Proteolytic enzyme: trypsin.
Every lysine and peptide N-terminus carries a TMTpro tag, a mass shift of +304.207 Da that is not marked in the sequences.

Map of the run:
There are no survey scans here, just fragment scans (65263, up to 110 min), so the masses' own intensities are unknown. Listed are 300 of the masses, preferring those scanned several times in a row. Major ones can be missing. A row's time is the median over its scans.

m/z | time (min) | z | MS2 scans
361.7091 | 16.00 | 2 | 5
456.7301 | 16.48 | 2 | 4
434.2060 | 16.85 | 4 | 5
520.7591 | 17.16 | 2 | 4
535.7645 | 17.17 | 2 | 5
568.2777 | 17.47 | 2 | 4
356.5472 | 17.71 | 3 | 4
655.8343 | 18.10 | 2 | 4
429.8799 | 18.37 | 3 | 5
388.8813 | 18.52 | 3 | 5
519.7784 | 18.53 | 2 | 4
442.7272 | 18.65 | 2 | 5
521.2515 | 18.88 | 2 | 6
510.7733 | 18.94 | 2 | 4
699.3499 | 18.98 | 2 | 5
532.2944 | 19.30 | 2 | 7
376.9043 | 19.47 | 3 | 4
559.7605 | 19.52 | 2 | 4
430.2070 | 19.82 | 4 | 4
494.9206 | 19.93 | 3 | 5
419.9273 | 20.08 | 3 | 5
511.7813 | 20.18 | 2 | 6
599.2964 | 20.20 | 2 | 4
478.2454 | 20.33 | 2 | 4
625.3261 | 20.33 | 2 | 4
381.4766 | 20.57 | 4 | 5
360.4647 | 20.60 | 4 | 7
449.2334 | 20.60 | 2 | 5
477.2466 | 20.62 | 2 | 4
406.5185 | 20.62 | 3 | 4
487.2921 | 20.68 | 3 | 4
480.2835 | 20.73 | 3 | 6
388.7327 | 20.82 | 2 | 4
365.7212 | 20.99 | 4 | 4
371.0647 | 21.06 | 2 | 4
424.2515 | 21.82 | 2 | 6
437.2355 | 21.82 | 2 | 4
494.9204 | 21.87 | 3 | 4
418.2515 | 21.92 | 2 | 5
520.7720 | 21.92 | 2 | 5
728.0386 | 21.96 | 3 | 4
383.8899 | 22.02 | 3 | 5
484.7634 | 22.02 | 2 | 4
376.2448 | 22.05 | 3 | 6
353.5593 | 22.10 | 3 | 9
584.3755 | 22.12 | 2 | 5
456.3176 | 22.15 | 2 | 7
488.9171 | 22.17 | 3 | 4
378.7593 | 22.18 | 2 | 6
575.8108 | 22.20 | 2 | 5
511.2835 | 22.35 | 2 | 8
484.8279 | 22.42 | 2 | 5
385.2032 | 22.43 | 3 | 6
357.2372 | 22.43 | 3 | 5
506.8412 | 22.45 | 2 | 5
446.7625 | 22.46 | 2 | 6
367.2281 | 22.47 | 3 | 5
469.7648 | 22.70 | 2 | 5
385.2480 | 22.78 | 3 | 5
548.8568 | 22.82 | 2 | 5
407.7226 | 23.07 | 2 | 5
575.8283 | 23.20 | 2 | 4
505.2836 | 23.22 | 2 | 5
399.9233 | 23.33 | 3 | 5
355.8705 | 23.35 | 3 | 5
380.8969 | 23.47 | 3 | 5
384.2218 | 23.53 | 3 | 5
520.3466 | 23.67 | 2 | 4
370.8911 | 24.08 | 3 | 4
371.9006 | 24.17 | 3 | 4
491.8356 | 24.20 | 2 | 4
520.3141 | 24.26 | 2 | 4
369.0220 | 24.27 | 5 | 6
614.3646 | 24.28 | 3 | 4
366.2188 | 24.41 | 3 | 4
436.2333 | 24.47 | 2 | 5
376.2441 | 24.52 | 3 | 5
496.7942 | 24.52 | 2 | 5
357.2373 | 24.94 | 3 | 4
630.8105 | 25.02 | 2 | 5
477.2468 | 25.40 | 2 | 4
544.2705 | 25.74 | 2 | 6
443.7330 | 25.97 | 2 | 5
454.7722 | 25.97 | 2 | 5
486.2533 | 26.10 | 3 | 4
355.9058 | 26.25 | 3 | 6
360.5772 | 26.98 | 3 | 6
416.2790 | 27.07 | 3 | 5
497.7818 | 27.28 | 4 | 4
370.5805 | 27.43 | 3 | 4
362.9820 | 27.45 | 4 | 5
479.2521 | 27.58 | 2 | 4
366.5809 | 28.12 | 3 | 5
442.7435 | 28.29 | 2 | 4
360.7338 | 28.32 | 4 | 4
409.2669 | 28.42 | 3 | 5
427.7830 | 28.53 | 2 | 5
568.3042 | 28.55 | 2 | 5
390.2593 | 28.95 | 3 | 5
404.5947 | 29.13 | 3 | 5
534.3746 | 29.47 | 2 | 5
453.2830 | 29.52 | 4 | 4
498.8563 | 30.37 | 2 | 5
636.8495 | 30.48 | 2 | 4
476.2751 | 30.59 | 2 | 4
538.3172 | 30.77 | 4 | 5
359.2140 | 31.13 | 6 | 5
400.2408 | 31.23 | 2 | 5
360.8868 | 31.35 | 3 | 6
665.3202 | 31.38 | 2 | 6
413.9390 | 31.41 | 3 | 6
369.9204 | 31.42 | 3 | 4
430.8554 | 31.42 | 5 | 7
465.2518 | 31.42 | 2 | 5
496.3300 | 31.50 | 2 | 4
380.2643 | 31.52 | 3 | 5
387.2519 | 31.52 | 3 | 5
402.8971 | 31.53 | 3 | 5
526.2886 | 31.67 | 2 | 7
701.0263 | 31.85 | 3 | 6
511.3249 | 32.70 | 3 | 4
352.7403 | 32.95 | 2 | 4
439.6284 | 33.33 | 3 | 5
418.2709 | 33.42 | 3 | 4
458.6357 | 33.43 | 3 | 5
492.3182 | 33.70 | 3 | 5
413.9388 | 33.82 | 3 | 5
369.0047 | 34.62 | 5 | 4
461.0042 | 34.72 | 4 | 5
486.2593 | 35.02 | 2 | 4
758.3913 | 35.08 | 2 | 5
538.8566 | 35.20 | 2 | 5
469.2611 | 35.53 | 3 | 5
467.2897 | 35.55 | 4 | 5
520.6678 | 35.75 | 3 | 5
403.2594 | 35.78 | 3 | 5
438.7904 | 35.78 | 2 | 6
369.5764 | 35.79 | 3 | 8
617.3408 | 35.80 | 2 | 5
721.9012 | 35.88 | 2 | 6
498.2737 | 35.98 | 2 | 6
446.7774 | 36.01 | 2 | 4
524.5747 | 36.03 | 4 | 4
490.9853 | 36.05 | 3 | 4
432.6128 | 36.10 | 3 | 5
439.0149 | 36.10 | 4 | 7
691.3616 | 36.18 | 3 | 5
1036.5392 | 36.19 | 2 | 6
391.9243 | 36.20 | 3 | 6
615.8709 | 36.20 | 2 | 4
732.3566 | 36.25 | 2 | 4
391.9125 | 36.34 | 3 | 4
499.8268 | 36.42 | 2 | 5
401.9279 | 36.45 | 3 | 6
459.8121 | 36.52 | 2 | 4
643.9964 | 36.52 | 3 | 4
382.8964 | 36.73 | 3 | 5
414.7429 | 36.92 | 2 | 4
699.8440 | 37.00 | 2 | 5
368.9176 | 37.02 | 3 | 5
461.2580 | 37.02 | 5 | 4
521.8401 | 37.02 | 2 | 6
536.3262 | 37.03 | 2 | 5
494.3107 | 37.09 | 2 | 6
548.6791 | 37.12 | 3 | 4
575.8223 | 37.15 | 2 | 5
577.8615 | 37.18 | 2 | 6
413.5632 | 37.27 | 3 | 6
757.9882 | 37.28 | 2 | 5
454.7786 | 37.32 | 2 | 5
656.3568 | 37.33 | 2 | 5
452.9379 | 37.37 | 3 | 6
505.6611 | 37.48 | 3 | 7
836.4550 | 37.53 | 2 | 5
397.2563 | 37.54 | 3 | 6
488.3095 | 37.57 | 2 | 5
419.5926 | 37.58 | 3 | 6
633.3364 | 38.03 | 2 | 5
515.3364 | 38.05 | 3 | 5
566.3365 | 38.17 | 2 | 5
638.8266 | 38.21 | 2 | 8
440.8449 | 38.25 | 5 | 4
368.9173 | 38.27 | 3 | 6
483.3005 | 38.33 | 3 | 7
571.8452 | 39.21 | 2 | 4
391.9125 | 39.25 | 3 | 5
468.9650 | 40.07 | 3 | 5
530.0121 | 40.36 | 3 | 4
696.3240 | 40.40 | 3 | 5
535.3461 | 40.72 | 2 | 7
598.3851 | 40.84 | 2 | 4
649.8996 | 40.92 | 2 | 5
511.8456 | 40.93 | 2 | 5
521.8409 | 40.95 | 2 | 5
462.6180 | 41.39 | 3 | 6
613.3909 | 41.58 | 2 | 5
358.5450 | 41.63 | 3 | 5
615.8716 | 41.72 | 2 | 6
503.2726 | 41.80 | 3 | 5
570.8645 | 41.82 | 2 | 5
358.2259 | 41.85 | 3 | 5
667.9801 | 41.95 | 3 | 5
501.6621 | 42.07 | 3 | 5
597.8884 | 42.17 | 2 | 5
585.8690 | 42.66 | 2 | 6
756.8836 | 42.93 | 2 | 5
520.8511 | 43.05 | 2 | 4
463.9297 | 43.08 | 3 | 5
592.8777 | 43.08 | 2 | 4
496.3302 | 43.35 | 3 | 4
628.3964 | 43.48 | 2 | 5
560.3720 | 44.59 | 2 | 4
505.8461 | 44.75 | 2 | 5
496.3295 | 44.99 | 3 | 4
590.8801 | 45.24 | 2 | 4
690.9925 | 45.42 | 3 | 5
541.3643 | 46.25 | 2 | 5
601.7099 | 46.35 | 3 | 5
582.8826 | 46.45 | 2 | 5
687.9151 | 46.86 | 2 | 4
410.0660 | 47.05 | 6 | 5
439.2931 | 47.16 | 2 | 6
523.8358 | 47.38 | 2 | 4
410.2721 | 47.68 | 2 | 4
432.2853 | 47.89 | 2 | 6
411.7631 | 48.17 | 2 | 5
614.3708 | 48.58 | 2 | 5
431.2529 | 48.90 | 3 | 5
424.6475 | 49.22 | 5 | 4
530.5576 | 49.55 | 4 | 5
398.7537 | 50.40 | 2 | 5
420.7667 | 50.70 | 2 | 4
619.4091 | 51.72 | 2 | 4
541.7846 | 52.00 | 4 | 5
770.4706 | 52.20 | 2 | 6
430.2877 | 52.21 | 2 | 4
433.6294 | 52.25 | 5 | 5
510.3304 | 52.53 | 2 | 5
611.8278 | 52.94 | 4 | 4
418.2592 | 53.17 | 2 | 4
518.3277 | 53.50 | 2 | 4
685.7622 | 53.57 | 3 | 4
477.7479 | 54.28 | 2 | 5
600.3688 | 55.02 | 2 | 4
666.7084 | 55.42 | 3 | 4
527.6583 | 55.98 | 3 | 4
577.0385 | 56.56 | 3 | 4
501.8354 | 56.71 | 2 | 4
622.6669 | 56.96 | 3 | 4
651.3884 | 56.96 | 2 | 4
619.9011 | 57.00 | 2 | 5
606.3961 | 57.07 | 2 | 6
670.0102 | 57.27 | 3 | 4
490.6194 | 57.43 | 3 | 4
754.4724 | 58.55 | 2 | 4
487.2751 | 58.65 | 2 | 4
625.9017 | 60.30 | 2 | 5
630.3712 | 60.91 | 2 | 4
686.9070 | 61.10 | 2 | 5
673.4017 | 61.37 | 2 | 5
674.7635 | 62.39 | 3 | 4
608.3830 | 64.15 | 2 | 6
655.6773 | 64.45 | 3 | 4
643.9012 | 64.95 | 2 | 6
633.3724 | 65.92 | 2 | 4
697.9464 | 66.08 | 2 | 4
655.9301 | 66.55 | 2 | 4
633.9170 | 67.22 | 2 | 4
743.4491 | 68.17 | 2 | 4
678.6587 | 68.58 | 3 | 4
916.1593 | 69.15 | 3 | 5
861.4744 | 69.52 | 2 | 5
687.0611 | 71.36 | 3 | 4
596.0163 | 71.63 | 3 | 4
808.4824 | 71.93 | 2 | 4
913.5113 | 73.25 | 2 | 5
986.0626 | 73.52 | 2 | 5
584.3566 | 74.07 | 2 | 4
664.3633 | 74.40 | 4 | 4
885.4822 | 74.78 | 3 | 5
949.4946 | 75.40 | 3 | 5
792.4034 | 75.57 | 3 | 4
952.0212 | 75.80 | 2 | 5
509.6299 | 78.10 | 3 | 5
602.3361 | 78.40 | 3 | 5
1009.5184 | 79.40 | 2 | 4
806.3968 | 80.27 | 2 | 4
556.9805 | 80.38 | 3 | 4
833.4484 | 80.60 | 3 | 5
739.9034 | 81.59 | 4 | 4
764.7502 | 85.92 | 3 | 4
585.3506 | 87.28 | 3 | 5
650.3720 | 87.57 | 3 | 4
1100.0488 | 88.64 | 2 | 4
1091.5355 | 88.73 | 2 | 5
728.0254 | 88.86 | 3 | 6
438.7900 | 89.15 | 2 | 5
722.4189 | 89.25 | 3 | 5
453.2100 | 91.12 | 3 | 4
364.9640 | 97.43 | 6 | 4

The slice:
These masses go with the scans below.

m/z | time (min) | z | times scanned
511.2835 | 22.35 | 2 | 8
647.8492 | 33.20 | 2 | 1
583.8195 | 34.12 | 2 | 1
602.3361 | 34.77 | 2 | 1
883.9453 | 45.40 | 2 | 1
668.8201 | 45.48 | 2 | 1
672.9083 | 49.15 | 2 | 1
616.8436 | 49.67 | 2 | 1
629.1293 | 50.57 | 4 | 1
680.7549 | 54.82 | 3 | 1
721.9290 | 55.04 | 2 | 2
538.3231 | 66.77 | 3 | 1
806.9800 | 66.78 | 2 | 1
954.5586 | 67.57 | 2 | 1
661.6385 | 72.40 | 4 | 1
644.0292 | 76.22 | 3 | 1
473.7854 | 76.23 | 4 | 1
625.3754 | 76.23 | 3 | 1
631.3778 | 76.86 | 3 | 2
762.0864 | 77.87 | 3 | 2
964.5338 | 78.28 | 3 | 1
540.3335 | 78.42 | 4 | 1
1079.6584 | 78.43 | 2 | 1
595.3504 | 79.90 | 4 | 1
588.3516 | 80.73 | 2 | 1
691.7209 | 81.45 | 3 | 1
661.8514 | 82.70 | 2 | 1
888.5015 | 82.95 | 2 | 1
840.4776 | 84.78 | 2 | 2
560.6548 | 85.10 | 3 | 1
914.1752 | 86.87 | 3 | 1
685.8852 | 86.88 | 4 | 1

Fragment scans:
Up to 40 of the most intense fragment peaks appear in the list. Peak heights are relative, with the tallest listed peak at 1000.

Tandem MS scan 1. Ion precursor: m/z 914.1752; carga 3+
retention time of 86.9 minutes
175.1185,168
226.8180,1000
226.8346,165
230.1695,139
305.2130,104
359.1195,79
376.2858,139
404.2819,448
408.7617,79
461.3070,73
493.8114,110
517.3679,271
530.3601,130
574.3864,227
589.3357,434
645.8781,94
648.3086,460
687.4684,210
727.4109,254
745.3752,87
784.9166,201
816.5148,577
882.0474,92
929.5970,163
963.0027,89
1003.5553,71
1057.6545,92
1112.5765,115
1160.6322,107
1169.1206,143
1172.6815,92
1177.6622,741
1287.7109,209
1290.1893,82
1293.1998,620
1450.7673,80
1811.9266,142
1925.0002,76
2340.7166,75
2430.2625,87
Sequence: VLGLELGADDYLPKPFNDR
Posterior probability: 99%
Annotation: 175.1185 is y1, 305.2130 is cleaved tag, 359.1195 is GADD internal, 376.2858 is a1, 404.2819 is b1, 517.3679 is b2, 530.3601 is PK internal, 574.3864 is b3, 589.3357 is y7(2+), 645.8781 is y8(2+), 648.3086 is y5, 687.4684 is b4, 727.4109 is y9(2+), 784.9166 is y10(2+), 816.5148 is b5, 929.5970 is b6, 963.0027 is y14(2+), 1003.5553 is PKPFND internal, 1057.6545 is b8, 1112.5765 is y17(2+), 1160.6322 is y7-NH3, 1169.1206 is y18(2+), 1172.6815 is b9, 1177.6622 is y7, 1287.7109 is b10, 1450.7673 is b11, 1811.9266 is y13, 1925.0002 is y14

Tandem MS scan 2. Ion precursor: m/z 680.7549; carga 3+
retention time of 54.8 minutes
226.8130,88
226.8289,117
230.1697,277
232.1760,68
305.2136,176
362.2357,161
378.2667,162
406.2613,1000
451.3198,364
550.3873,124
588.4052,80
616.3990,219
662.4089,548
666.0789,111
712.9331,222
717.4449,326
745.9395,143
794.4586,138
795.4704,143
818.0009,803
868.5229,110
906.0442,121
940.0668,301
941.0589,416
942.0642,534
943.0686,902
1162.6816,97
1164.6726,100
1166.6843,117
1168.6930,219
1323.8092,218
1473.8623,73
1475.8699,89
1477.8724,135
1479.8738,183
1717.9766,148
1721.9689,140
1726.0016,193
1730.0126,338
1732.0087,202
Sequence: TPLTPKDEVK
Posterior probability: 99%
Annotation: 305.2136 is cleaved tag, 378.2667 is a1, 406.2613 is b1, 451.3198 is y1, 550.3873 is y2, 588.4052 is a3, 616.3990 is b3, 662.4089 is y6(2+), 712.9331 is y7(2+), 717.4449 is b4, 745.9395 is b8(2+), 794.4586 is y4, 795.4704 is b9(2+), 818.0009 is y9(2+), 1323.8092 is y6

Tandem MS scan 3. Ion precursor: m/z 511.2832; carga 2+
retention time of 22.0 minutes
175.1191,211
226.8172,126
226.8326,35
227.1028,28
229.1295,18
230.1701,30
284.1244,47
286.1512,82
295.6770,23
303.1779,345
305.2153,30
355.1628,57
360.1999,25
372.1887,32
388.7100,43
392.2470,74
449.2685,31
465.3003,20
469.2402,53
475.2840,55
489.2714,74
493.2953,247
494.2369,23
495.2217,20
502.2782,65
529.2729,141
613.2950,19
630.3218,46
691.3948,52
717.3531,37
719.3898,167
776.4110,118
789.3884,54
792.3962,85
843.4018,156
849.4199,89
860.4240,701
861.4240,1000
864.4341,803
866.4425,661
Sequence: STPEGAR
Posterior probability: 99%
Annotation: 175.1191 is y1, 229.1295 is y2-NH3, 284.1244 is PEG internal, 286.1512 is y3-NH3, 303.1779 is y3, 305.2153 is cleaved tag, 355.1628 is PEGA internal, 392.2470 is b1, 465.3003 is a2, 475.2840 is b2-H2O, 493.2953 is b2, 502.2782 is prec-H2O(2+), 529.2729 is y5, 613.2950 is y6-NH3, 630.3218 is y6, 691.3948 is a4, 719.3898 is b4, 776.4110 is b5

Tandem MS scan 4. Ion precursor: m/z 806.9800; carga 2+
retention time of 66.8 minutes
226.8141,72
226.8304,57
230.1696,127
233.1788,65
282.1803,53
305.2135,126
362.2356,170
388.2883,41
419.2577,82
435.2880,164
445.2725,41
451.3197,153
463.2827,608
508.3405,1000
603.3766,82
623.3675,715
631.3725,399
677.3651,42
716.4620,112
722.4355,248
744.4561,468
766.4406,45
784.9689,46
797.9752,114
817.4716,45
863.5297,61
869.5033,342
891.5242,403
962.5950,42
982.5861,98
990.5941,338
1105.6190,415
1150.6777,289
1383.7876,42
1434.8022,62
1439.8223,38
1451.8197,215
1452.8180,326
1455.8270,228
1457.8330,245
Sequence: GTPAIFVN(deam)GK
Posterior probability: 99%
Annotation: 282.1803 is PAI internal, 305.2135 is cleaved tag, 362.2356 is b1, 435.2880 is a2, 445.2725 is b2-H2O, 451.3197 is y1, 463.2827 is b2, 508.3405 is y2, 603.3766 is a4, 623.3675 is y3, 631.3725 is b4, 716.4620 is a5, 722.4355 is y4, 744.4561 is b5, 797.9752 is prec-H2O(2+), 863.5297 is a6, 869.5033 is y5, 891.5242 is b6, 962.5950 is a7, 982.5861 is y6, 990.5941 is b7, 1105.6190 is b8, 1150.6777 is y8

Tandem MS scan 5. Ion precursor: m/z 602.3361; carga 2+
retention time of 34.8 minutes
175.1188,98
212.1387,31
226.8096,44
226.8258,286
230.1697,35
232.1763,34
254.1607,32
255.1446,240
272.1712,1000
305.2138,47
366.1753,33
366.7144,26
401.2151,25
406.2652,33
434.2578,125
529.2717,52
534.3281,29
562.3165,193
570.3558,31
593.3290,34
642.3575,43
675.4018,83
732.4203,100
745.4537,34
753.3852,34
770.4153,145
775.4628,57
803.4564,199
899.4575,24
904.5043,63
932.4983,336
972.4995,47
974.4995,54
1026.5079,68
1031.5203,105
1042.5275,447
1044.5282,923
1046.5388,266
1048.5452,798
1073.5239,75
Sequence: EQIGAEPR
Posterior probability: 99%
Annotation: 175.1188 is y1, 254.1607 is y2-H2O, 255.1446 is y2-NH3, 272.1712 is y2, 305.2138 is cleaved tag, 401.2151 is y3, 406.2652 is a1, 434.2578 is b1, 529.2717 is y5, 562.3165 is b2, 593.3290 is prec-H2O(2+), 642.3575 is y6, 675.4018 is b3, 732.4203 is b4, 753.3852 is y7-NH3, 770.4153 is y7, 775.4628 is a5, 803.4564 is b5, 904.5043 is a6, 932.4983 is b6

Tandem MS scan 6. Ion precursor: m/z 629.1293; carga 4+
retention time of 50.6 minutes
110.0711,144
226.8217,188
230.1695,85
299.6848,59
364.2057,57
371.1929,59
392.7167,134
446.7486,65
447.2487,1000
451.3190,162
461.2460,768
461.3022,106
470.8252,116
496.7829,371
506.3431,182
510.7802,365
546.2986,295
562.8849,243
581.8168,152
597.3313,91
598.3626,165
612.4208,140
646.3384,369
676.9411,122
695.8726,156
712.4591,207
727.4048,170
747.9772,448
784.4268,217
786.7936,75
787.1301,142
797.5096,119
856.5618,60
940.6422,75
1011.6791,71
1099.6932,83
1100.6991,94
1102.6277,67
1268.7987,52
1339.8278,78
Sequence: HYESLDIGAVLQKK
Posterior probability: 70%
Annotation: 110.0711 is immonium H, 451.3190 is y1, 506.3431 is y3(2+), 562.8849 is y4(2+), 612.4208 is y5(2+), 1011.6791 is y3

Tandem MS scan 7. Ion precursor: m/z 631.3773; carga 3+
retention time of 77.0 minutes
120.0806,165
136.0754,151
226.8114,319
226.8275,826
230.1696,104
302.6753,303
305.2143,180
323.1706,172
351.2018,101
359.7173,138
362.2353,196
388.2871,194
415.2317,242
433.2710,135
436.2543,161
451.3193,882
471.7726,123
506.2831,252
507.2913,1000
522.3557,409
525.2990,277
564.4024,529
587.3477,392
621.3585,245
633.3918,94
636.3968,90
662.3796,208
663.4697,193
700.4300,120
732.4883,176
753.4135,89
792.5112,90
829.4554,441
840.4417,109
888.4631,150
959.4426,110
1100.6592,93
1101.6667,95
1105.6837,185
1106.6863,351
Sequence: MAPPQISAEVLK
Posterior probability: 99%
Annotation: 305.2143 is cleaved tag, 323.1706 is PPQ internal, 436.2543 is b1, 451.3193 is y1, 507.2913 is b2, 564.4024 is y2, 663.4697 is y3, 792.5112 is y4, 829.4554 is b5

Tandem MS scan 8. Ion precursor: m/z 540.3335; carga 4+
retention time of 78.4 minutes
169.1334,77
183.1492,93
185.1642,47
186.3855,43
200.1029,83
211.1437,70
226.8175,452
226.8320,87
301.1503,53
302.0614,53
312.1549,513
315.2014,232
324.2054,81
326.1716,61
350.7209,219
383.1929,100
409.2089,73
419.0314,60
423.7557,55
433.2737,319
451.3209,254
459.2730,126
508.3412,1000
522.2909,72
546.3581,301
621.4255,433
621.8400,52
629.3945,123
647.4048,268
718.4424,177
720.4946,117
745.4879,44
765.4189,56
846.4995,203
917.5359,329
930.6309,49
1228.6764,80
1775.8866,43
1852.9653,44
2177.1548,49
Sequence: QLTAQAPVDPIVLGK
Posterior probability: 99%
Annotation: 183.1492 is PI-CO internal, 200.1029 is AQ internal, 211.1437 is PI internal, 301.1503 is TAQ internal, 312.1549 is PVD internal, 326.1716 is DPI internal, 383.1929 is APVD internal, 409.2089 is PVDP internal, 433.2737 is b1, 451.3209 is y1, 508.3412 is y2, 522.2909 is PVDPI internal, 546.3581 is b2, 621.4255 is y3, 629.3945 is b3-H2O, 647.4048 is b3, 718.4424 is b4, 720.4946 is y4, 846.4995 is b5, 917.5359 is b6, 930.6309 is y6, 1228.6764 is b9

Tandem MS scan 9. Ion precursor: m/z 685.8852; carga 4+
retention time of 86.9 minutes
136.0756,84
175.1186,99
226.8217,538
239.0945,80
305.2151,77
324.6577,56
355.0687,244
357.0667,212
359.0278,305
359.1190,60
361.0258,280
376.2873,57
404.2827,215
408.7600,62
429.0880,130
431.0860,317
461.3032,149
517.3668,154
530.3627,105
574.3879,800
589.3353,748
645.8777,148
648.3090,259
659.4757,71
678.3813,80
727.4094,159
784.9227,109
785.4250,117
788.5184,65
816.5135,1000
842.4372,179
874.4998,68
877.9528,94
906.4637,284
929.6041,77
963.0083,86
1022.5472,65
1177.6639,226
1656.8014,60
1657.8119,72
The same neutral mass as scan 1, at another charge and at about the same time. Recurring here: that scan's y1, y5, y7, y7(2+), y8(2+), y9(2+), y10(2+) and y14(2+).
Sequence: VLGLELGADDYLPKPFNDR
Posterior probability: 99%
Annotation: 136.0756 is immonium Y, 175.1186 is y1, 305.2151 is cleaved tag, 324.6577 is y5(2+), 359.1190 is GADD internal, 376.2873 is a1, 404.2827 is b1, 517.3668 is b2, 530.3627 is PK internal, 574.3879 is b3, 589.3353 is y7(2+), 645.8777 is y8(2+), 648.3090 is y5, 727.4094 is y9(2+), 784.9227 is y10(2+), 785.4250 is y10(2+) 13C, 788.5184 is a5, 816.5135 is b5, 842.4372 is y11(2+), 877.9528 is y12(2+), 906.4637 is y13(2+), 929.6041 is b6, 963.0083 is y14(2+), 1177.6639 is y7

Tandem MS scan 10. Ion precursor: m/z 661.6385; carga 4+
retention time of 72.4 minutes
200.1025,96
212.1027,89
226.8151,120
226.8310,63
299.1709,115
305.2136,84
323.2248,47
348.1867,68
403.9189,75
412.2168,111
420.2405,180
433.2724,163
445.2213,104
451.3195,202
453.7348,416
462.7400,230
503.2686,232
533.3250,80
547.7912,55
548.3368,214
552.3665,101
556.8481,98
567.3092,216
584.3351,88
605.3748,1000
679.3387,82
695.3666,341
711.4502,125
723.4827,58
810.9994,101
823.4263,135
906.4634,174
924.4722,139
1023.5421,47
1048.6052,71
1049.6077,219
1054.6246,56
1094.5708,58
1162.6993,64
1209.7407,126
Sequence: DFQQTVAQVLPNDKK
Posterior probability: 99%
Annotation: 200.1025 is AQ internal, 212.1027 is PN internal, 299.1709 is VAQ internal, 305.2136 is cleaved tag, 403.9189 is y5(3+), 420.2405 is b1, 451.3195 is y1, 548.3368 is y4-NH3(2+), 556.8481 is y4(2+), 567.3092 is b2, 605.3748 is y5(2+), 695.3666 is b3, 711.4502 is y7(2+), 810.9994 is y9(2+), 823.4263 is b4, 906.4634 is b5-H2O, 924.4722 is b5, 1023.5421 is b6, 1094.5708 is b7, 1209.7407 is y5

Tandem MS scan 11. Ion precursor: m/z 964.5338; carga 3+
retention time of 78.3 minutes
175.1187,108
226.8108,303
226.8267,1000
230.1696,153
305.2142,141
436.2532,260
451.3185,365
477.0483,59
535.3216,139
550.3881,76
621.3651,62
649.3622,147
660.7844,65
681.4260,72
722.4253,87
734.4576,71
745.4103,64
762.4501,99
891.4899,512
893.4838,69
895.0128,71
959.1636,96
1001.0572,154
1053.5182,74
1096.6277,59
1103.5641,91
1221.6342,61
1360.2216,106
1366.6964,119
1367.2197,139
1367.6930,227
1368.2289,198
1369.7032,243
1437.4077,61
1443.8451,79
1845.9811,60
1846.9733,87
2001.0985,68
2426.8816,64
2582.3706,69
Sequence: MVNLEPDMTISKNEMVK
Posterior probability: 99%
Annotation: 305.2142 is cleaved tag, 436.2532 is b1, 451.3185 is y1, 535.3216 is b2, 550.3881 is y2, 621.3651 is a3, 649.3622 is b3, 681.4260 is y3, 722.4253 is y7(2+), 734.4576 is a4, 762.4501 is b4, 891.4899 is b5, 895.0128 is y10(2+), 1001.0572 is y12(2+), 1103.5641 is b7, 1443.8451 is y7, 2001.0985 is y12

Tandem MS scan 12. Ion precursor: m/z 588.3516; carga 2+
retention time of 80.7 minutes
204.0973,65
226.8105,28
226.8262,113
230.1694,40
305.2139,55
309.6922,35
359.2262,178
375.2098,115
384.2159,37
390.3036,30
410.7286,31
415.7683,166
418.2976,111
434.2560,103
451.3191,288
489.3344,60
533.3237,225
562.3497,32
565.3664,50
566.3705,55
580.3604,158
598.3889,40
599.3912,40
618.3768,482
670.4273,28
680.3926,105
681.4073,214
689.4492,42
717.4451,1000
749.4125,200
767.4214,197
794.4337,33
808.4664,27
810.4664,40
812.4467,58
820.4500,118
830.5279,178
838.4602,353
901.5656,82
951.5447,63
Sequence: LAEVLAAAN
Posterior probability: 99%
Annotation: 204.0973 is y2, 305.2139 is cleaved tag, 390.3036 is a1, 418.2976 is b1, 489.3344 is b2, 618.3768 is b3, 689.4492 is a4, 717.4451 is b4, 830.5279 is b5, 901.5656 is b6

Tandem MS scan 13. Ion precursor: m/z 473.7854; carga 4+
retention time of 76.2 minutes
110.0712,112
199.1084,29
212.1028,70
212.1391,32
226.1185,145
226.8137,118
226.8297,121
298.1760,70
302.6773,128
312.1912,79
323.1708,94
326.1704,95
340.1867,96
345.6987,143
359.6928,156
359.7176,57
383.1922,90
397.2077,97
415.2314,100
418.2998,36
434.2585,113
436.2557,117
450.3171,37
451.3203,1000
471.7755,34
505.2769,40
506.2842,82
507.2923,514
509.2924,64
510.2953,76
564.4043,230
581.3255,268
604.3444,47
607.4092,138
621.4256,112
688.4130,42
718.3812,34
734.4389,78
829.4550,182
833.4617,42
The same neutral mass as scan 7, at another charge. Recurring here: scan 7's b1, b2, b5, y1 and y2.
Sequence: MAPPQISAEVLK
Posterior probability: 99%
Annotation: 226.1185 is PQ internal, 323.1708 is PPQ internal, 436.2557 is b1, 451.3203 is y1, 507.2923 is b2, 564.4043 is y2, 604.3444 is b3, 829.4550 is b5

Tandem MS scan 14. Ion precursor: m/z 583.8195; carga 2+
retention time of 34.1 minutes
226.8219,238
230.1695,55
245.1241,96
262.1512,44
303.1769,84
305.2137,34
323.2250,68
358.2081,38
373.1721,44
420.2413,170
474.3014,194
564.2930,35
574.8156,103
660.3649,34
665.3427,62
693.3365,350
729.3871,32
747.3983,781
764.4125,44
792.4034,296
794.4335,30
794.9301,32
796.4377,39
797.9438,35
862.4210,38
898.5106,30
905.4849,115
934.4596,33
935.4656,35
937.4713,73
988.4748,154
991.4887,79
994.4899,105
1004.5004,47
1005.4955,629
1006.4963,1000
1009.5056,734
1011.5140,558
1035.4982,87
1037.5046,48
Sequence: DSGEVISR
Posterior probability: 99%
Annotation: 245.1241 is y2-NH3, 262.1512 is y2, 305.2137 is cleaved tag, 358.2081 is y3-NH3, 373.1721 is SGEV internal, 420.2413 is b1, 474.3014 is y4, 564.2930 is b3, 574.8156 is prec-H2O(2+), 660.3649 is y6, 665.3427 is a4, 693.3365 is b4, 729.3871 is y7-H2O, 747.3983 is y7, 764.4125 is a5, 792.4034 is b5, 905.4849 is b6

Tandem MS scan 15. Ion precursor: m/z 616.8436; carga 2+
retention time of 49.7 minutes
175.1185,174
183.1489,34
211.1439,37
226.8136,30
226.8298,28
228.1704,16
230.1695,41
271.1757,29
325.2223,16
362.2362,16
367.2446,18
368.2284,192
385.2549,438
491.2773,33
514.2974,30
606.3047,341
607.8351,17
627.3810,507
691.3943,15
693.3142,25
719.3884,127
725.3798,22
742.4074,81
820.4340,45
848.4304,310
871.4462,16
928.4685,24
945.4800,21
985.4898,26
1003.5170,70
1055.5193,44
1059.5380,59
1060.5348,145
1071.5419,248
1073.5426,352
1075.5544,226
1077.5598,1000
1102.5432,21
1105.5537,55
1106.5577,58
Sequence: GEDIEPLR
Posterior probability: 99%
Annotation: 175.1185 is y1, 183.1489 is PL-CO internal, 211.1439 is PL internal, 271.1757 is y2-NH3, 362.2362 is b1, 367.2446 is y3-H2O, 368.2284 is y3-NH3, 385.2549 is y3, 491.2773 is b2, 514.2974 is y4, 606.3047 is b3, 607.8351 is prec-H2O(2+), 627.3810 is y5, 691.3943 is a4, 719.3884 is b4, 725.3798 is y6-NH3, 742.4074 is y6, 820.4340 is a5, 848.4304 is b5, 871.4462 is y7, 945.4800 is b6

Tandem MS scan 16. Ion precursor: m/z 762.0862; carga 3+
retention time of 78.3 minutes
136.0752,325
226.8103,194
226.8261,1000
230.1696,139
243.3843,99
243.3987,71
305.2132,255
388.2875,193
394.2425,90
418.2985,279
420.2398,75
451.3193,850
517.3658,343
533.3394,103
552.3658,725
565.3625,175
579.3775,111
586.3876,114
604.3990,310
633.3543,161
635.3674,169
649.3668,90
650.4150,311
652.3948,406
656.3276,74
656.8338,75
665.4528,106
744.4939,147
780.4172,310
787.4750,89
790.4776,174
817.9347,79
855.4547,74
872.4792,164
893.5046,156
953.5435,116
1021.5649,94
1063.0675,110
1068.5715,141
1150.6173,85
Sequence: DNVFIQLDTFHAQK
Posterior probability: 90%
Annotation: 305.2132 is cleaved tag, 394.2425 is y4(2+), 420.2398 is b1, 451.3193 is y1, 579.3775 is y2, 633.3543 is b3, 650.4150 is y3, 780.4172 is b4, 787.4750 is y4, 817.9347 is b11(2+), 893.5046 is b5, 1021.5649 is b6, 1150.6173 is y7
Looks chimeric with: LVSWYDNETGYSNK, 3+, precursor 762.06. Ions: 517.3658 is b2, 565.3625 is y2, 604.3990 is b3, 652.3948 is y3, 790.4776 is b4, 872.4792 is y5, 953.5435 is b5, 1068.5715 is b6

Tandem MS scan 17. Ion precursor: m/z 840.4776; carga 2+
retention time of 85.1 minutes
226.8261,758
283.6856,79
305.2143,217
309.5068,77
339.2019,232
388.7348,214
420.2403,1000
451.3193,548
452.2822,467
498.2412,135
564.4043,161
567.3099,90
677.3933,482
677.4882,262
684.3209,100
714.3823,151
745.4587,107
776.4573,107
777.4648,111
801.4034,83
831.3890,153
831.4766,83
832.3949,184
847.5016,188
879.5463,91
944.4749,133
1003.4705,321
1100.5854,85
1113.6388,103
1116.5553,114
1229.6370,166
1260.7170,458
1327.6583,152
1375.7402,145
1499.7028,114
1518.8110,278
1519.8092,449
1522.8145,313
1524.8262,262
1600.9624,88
Sequence: N(deam)FFSSDLLK
Posterior probability: 99%
Annotation: 305.2143 is cleaved tag, 420.2403 is b1, 451.3193 is y1, 564.4043 is y2, 567.3099 is b2, 677.4882 is y3, 714.3823 is b3, 801.4034 is b4, 831.4766 is prec-H2O(2+), 879.5463 is y5, 1003.4705 is b6, 1113.6388 is y7, 1116.5553 is b7, 1229.6370 is b8, 1260.7170 is y8

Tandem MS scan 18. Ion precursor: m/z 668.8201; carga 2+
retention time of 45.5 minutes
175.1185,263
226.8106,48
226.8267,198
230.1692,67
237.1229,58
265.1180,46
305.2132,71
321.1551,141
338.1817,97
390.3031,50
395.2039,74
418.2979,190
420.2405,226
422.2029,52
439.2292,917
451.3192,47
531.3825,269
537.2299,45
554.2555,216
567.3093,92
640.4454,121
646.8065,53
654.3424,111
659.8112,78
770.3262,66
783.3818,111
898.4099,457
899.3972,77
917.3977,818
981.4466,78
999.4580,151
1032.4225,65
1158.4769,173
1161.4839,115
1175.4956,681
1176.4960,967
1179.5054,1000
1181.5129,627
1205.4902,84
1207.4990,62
Sequence: DFSEDTYR
Posterior probability: 99%
Annotation: 175.1185 is y1, 237.1229 is TY-CO internal, 265.1180 is TY internal, 305.2132 is cleaved tag, 321.1551 is y2-NH3, 338.1817 is y2, 420.2405 is b1, 422.2029 is y3-NH3, 439.2292 is y3, 537.2299 is y4-NH3, 554.2555 is y4, 567.3093 is b2, 654.3424 is b3, 659.8112 is prec-H2O(2+), 770.3262 is y6, 783.3818 is b4, 898.4099 is b5, 917.3977 is y7, 981.4466 is b6-H2O, 999.4580 is b6

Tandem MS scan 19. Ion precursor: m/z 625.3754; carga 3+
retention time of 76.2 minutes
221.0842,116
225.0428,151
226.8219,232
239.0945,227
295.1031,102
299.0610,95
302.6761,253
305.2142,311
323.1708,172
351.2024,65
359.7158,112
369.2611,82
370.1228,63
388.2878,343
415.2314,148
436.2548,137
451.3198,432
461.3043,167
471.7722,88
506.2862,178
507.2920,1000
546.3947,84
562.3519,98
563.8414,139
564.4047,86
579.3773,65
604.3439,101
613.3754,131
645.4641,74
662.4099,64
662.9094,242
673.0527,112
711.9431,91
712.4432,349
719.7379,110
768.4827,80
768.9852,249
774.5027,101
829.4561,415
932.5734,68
Against scan 7, the neutral mass is about 18.01 Da lighter. Shared peaks include scan 7's b1, b2, b5, y1 and y2.
Sequence: MAPPQIS(-h2o)AEVLK
Posterior probability: 70%
Also possible: MAPPQISAE(-h2o)VLK 15%
The doubt is over which residue is modified.
Annotation, taking the likeliest candidate: 305.2142 is cleaved tag, 323.1708 is PPQ internal, 436.2548 is b1, 451.3198 is y1, 507.2920 is b2, 546.3947 is y2-H2O, 564.4047 is y2, 604.3439 is b3, 645.4641 is y3-H2O, 774.5027 is y4-H2O, 829.4561 is b5, 932.5734 is y6

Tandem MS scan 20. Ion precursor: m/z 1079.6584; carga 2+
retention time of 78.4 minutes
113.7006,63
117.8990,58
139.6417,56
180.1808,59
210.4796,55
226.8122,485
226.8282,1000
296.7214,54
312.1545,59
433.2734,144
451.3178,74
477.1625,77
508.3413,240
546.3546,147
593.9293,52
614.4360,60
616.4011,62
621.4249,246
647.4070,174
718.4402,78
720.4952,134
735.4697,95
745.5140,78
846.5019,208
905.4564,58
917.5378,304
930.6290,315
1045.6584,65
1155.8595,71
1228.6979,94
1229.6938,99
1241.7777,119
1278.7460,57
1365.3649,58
Same neutral mass as scan 8, in a different charge state and at about the same time. Recurring here: scan 8's b5, b6, b9, y1, y2, y3, y4 and y6.
Sequence: QLTAQAPVDPIVLGK
Posterior probability: 99%
Annotation: 312.1545 is PVD internal, 433.2734 is b1, 451.3178 is y1, 508.3413 is y2, 546.3546 is b2, 621.4249 is y3, 647.4070 is b3, 718.4402 is b4, 720.4952 is y4, 846.5019 is b5, 917.5378 is b6, 930.6290 is y6, 1045.6584 is y7, 1228.6979 is b9, 1229.6938 is b9 13C, 1241.7777 is y9

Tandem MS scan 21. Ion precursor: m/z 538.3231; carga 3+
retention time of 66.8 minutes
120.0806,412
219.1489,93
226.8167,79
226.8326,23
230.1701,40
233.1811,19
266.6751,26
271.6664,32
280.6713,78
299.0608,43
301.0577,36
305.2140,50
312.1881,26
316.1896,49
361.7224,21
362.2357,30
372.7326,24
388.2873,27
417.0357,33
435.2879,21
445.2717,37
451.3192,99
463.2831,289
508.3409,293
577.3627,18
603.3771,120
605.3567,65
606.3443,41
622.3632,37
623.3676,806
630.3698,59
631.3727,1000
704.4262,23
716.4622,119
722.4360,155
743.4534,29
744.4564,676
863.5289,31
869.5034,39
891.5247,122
Same neutral mass as scan 4, in a different charge state and at about the same time. Shared peaks include that scan's b4, b5, b6, y1, y2, y3, y4 and y5.
Sequence: GTPAIFVN(deam)GK
Posterior probability: 99%
Annotation: 120.0806 is immonium F, 305.2140 is cleaved tag, 312.1881 is y3(2+), 361.7224 is y4(2+), 362.2357 is b1, 435.2879 is a2, 445.2717 is b2-H2O, 451.3192 is y1, 463.2831 is b2, 508.3409 is y2, 603.3771 is a4, 605.3567 is y3-H2O, 606.3443 is y3-NH3, 623.3676 is y3, 631.3727 is b4, 704.4262 is y4-H2O, 716.4622 is a5, 722.4360 is y4, 744.4564 is b5, 863.5289 is a6, 869.5034 is y5, 891.5247 is b6

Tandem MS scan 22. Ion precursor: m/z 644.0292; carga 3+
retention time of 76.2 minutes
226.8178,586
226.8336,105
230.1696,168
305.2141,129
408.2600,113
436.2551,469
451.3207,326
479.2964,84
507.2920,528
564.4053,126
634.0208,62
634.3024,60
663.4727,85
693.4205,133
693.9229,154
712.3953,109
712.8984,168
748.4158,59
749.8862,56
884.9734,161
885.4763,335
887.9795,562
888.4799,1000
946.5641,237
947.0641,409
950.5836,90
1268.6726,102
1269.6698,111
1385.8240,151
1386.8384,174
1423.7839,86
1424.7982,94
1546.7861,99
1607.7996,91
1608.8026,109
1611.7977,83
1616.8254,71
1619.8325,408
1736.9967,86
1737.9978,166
Sequence: MAPPQISAEVLK with a potassium ion in place of a proton (+37.956 Da) (unlocalised)
Posterior probability: 40%
Annotation: 305.2141 is cleaved tag, 408.2600 is a1, 436.2551 is b1, 451.3207 is y1, 479.2964 is a2, 507.2920 is b2, 564.4053 is y2, 663.4727 is y3, 712.3953 is y10(2+), 712.8984 is y10(2+) 13C, 1423.7839 is y10, 1424.7982 is y10 13C

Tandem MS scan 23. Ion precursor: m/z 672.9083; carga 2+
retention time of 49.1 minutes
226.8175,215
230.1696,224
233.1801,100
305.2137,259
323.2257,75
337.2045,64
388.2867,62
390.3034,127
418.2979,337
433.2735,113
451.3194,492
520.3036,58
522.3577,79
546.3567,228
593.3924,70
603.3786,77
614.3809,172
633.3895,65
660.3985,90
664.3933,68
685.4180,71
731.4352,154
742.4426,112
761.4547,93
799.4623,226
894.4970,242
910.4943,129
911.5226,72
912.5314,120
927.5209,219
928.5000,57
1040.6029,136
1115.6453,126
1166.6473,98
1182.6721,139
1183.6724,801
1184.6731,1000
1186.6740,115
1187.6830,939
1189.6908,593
Sequence: LQGGAYK
Posterior probability: 99%
Annotation: 305.2137 is cleaved tag, 390.3034 is a1, 418.2979 is b1, 451.3194 is y1, 546.3567 is b2, 603.3786 is b3, 614.3809 is y2, 660.3985 is b4, 664.3933 is prec-NH3(2+), 685.4180 is y3, 731.4352 is b5, 742.4426 is y4, 799.4623 is y5, 894.4970 is b6, 910.4943 is y6-NH3, 927.5209 is y6

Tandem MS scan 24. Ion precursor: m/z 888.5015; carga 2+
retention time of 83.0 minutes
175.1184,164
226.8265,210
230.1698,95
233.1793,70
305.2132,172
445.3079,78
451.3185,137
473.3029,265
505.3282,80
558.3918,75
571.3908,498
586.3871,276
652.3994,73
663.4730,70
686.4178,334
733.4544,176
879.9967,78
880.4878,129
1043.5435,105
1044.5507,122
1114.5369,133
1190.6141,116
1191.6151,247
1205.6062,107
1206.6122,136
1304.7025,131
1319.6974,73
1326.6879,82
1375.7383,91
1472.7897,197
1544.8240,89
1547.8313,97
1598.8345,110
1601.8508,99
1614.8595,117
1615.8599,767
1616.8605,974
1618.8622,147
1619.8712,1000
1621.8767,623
Sequence: PALFNQDDLVALR
Posterior probability: 99%
Annotation: 175.1184 is y1, 305.2132 is cleaved tag, 445.3079 is a2, 473.3029 is b2, 558.3918 is a3, 571.3908 is y5, 586.3871 is b3, 686.4178 is y6, 733.4544 is b4, 1043.5435 is y9, 1044.5507 is y9 13C, 1190.6141 is y10, 1205.6062 is b8, 1206.6122 is b8 13C

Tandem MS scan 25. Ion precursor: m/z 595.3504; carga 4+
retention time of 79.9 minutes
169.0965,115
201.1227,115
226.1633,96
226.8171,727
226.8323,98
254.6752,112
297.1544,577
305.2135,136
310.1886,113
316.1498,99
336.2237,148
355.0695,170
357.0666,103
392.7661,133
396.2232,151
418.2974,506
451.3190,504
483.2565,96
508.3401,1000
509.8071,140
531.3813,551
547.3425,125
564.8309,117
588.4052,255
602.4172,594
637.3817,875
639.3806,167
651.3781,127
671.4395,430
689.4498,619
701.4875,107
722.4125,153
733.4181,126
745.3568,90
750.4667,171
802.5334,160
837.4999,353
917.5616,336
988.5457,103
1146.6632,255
Sequence: LIASLDTQPAQVSIEGK
Posterior probability: 99%
Annotation: 169.0965 is PA internal, 201.1227 is SL internal, 226.1633 is y1(2+), 254.6752 is y2(2+), 297.1544 is QPA internal, 305.2135 is cleaved tag, 310.1886 is y3-H2O(2+), 316.1498 is SLD internal, 396.2232 is PAQV internal, 418.2974 is b1, 451.3190 is y1, 483.2565 is PAQVS internal, 508.3401 is y2, 531.3813 is b2, 602.4172 is b3, 637.3817 is y3, 671.4395 is b4-H2O, 689.4498 is b4, 722.4125 is y11-H2O(2+), 750.4667 is y4, 802.5334 is b5, 837.4999 is y5, 917.5616 is b6, 1146.6632 is b8

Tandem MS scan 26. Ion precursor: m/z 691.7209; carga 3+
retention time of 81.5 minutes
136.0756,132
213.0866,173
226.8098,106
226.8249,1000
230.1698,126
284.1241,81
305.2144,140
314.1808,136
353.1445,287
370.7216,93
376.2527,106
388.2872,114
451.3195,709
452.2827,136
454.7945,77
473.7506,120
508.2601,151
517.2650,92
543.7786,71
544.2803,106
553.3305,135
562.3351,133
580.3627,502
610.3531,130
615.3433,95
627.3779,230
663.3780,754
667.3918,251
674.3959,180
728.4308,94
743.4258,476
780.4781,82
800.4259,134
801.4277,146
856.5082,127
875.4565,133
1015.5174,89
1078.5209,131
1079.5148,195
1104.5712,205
Sequence: AWTPDASAILYEK
Posterior probability: 85%
Also possible: AWTPDASALLYEK 15%
These differ only by I and L, which have the same mass.
Annotation, taking the likeliest candidate: 136.0756 is immonium Y, 213.0866 is PD internal, 284.1241 is PDA internal, 305.2144 is cleaved tag, 376.2527 is b1, 451.3195 is y1, 562.3351 is b2, 580.3627 is y2, 663.3780 is b3, 743.4258 is y3, 856.5082 is y4, 875.4565 is b5, 1015.5174 is b7-H2O, 1104.5712 is b8

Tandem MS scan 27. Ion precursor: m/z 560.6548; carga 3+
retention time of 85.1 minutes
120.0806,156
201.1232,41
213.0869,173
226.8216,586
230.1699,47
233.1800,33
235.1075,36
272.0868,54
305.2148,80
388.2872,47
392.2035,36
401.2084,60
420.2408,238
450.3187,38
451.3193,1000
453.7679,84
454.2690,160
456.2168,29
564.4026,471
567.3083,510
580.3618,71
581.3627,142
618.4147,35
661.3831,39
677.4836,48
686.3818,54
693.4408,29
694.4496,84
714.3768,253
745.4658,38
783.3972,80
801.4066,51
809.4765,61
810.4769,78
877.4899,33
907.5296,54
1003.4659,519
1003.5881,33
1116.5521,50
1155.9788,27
The same neutral mass as scan 17, in a different charge state and at about the same time. Recurring here: scan 17's b2, b3, b4, b6, b7, y1, y2 and y3.
Sequence: N(deam)FFSSDLLK
Posterior probability: 99%
Annotation: 120.0806 is immonium F, 235.1075 is FS internal, 305.2148 is cleaved tag, 420.2408 is b1, 451.3193 is y1, 564.4026 is y2, 567.3083 is b2, 677.4836 is y3, 686.3818 is a3, 714.3768 is b3, 783.3972 is b4-H2O, 801.4066 is b4, 1003.4659 is b6, 1116.5521 is b7

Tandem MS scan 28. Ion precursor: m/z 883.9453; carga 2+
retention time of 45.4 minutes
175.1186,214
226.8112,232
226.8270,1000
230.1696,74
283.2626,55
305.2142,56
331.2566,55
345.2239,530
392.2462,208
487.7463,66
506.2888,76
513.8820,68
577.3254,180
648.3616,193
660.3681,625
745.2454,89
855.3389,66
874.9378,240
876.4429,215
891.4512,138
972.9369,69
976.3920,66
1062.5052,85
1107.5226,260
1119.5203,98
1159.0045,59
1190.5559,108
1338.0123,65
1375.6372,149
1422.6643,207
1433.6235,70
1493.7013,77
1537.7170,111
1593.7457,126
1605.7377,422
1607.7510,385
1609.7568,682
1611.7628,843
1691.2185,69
Sequence: SGGAAGGETDLSDAVR
Posterior probability: 99%
Annotation: 175.1186 is y1, 305.2142 is cleaved tag, 345.2239 is y3, 392.2462 is b1, 506.2888 is b3, 577.3254 is b4, 648.3616 is b5, 660.3681 is y6, 874.9378 is prec-H2O(2+), 876.4429 is y8, 891.4512 is b8, 1062.5052 is y10, 1107.5226 is b10, 1119.5203 is y11, 1190.5559 is y12, 1375.6372 is y15, 1422.6643 is b13, 1493.7013 is b14

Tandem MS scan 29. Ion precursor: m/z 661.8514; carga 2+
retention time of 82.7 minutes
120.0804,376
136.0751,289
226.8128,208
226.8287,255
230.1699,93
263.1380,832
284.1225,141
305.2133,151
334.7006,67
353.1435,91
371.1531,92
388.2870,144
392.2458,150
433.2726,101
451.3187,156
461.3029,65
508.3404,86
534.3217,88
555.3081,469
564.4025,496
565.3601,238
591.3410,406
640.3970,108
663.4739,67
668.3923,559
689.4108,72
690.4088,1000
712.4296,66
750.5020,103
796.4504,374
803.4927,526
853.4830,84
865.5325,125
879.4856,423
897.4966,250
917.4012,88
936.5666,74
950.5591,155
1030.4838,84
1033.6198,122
Sequence: SYLQTYPF
Posterior probability: 99%
Annotation: 120.0804 is immonium F, 136.0751 is immonium Y, 263.1380 is y2, 305.2133 is cleaved tag, 392.2458 is b1, 555.3081 is b2, 640.3970 is a3, 668.3923 is b3, 796.4504 is b4, 879.4856 is b5-H2O, 897.4966 is b5

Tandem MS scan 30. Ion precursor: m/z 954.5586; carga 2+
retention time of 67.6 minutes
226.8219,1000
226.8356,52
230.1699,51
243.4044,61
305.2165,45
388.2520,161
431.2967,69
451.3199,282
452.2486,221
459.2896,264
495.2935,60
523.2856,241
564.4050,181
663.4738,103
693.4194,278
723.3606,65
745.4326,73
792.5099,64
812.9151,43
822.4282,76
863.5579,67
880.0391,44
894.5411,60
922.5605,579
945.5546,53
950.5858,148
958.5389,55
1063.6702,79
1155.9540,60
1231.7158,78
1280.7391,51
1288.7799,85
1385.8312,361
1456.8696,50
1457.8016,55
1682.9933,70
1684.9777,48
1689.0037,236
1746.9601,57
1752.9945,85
Against scan 13, the neutral mass is about 15.99 Da heavier. Recurring here: that scan's y1 and y2. Moved by the same mass: that scan's b1 to 452.2486, b2 to 523.2856.
Sequence: M(ox)APPQISAEVLK
Posterior probability: 99%
Annotation: 305.2165 is cleaved tag, 451.3199 is y1, 452.2486 is b1, 459.2896 is b2-CH4SO, 495.2935 is a2, 523.2856 is b2, 564.4050 is y2, 663.4738 is y3, 693.4194 is y10(2+), 792.5099 is y4, 863.5579 is y5, 894.5411 is b6-CH4SO, 922.5605 is prec-CH4SO(2+), 945.5546 is prec-H2O(2+), 950.5858 is y6, 958.5389 is b6, 1063.6702 is y7, 1288.7799 is y9, 1385.8312 is y10, 1456.8696 is y11, 1457.8016 is b11

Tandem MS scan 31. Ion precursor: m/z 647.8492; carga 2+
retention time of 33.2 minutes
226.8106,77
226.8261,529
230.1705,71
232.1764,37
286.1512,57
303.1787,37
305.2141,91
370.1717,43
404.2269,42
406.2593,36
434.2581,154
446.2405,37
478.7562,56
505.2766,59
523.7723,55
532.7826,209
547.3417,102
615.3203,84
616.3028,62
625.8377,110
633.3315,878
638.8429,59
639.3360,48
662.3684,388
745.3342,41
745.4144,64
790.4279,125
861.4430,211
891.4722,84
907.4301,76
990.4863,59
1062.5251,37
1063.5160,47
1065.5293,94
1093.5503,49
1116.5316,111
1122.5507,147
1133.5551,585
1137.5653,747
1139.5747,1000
Sequence: Q(deam)LDQTTQR
Posterior probability: 99%
Annotation: 286.1512 is y2-NH3, 303.1787 is y2, 305.2141 is cleaved tag, 404.2269 is y3, 406.2593 is a1, 434.2581 is b1, 505.2766 is y4, 547.3417 is b2, 615.3203 is y5-H2O, 616.3028 is y5-NH3, 633.3315 is y5, 638.8429 is prec-H2O(2+), 639.3360 is prec-NH3(2+), 662.3684 is b3, 790.4279 is b4, 861.4430 is y7, 891.4722 is b5

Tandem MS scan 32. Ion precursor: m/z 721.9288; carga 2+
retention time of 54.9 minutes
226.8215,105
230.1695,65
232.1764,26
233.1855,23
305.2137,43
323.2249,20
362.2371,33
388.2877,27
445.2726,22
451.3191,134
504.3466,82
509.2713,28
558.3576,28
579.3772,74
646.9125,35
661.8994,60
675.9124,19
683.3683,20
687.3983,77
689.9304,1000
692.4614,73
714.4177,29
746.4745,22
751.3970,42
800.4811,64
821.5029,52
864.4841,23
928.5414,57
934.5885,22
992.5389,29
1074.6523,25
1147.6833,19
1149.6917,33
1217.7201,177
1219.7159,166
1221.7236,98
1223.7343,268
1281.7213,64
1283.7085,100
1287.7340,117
Sequence: GM(ox)IELQK
Posterior probability: 90%
Annotation: 305.2137 is cleaved tag, 362.2371 is b1, 445.2726 is b2-CH4SO, 451.3191 is y1, 509.2713 is b2, 558.3576 is b3-CH4SO, 579.3772 is y2, 687.3983 is b4-CH4SO, 689.9304 is prec-CH4SO(2+), 692.4614 is y3, 751.3970 is b4, 800.4811 is b5-CH4SO, 821.5029 is y4, 864.4841 is b5, 928.5414 is b6-CH4SO, 934.5885 is y5, 992.5389 is b6

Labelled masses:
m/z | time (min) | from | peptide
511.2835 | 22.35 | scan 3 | STPEGAR
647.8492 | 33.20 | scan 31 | Q(deam)LDQTTQR
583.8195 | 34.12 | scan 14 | DSGEVISR
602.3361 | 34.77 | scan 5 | EQIGAEPR
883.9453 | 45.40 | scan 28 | SGGAAGGETDLSDAVR
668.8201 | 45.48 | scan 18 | DFSEDTYR
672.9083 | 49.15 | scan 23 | LQGGAYK
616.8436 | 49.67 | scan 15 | GEDIEPLR
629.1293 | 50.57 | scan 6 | HYESLDIGAVLQKK (uncertain)
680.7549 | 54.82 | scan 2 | TPLTPKDEVK
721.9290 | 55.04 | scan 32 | GM(ox)IELQK
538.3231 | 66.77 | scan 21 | GTPAIFVN(deam)GK
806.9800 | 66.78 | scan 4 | GTPAIFVN(deam)GK
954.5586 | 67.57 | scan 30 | M(ox)APPQISAEVLK
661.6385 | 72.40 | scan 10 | DFQQTVAQVLPNDKK
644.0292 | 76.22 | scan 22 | MAPPQISAEVLK plus a potassium ion in place of a proton (+37.956 Da), site not determined (only a guess)
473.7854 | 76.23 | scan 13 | MAPPQISAEVLK
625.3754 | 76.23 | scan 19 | MAPPQIS(-h2o)AEVLK (site uncertain)
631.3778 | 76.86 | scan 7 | MAPPQISAEVLK
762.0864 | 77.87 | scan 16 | DNVFIQLDTFHAQK
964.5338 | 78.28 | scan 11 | MVNLEPDMTISKNEMVK
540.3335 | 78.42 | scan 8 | QLTAQAPVDPIVLGK
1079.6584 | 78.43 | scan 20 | QLTAQAPVDPIVLGK
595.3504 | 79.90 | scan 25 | LIASLDTQPAQVSIEGK
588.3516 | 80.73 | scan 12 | LAEVLAAAN
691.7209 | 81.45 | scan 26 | AWTPDASAILYEK
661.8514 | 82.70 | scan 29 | SYLQTYPF
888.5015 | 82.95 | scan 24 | PALFNQDDLVALR
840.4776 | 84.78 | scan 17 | N(deam)FFSSDLLK
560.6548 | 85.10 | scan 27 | N(deam)FFSSDLLK
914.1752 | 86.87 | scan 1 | VLGLELGADDYLPKPFNDR
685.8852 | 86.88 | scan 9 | VLGLELGADDYLPKPFNDR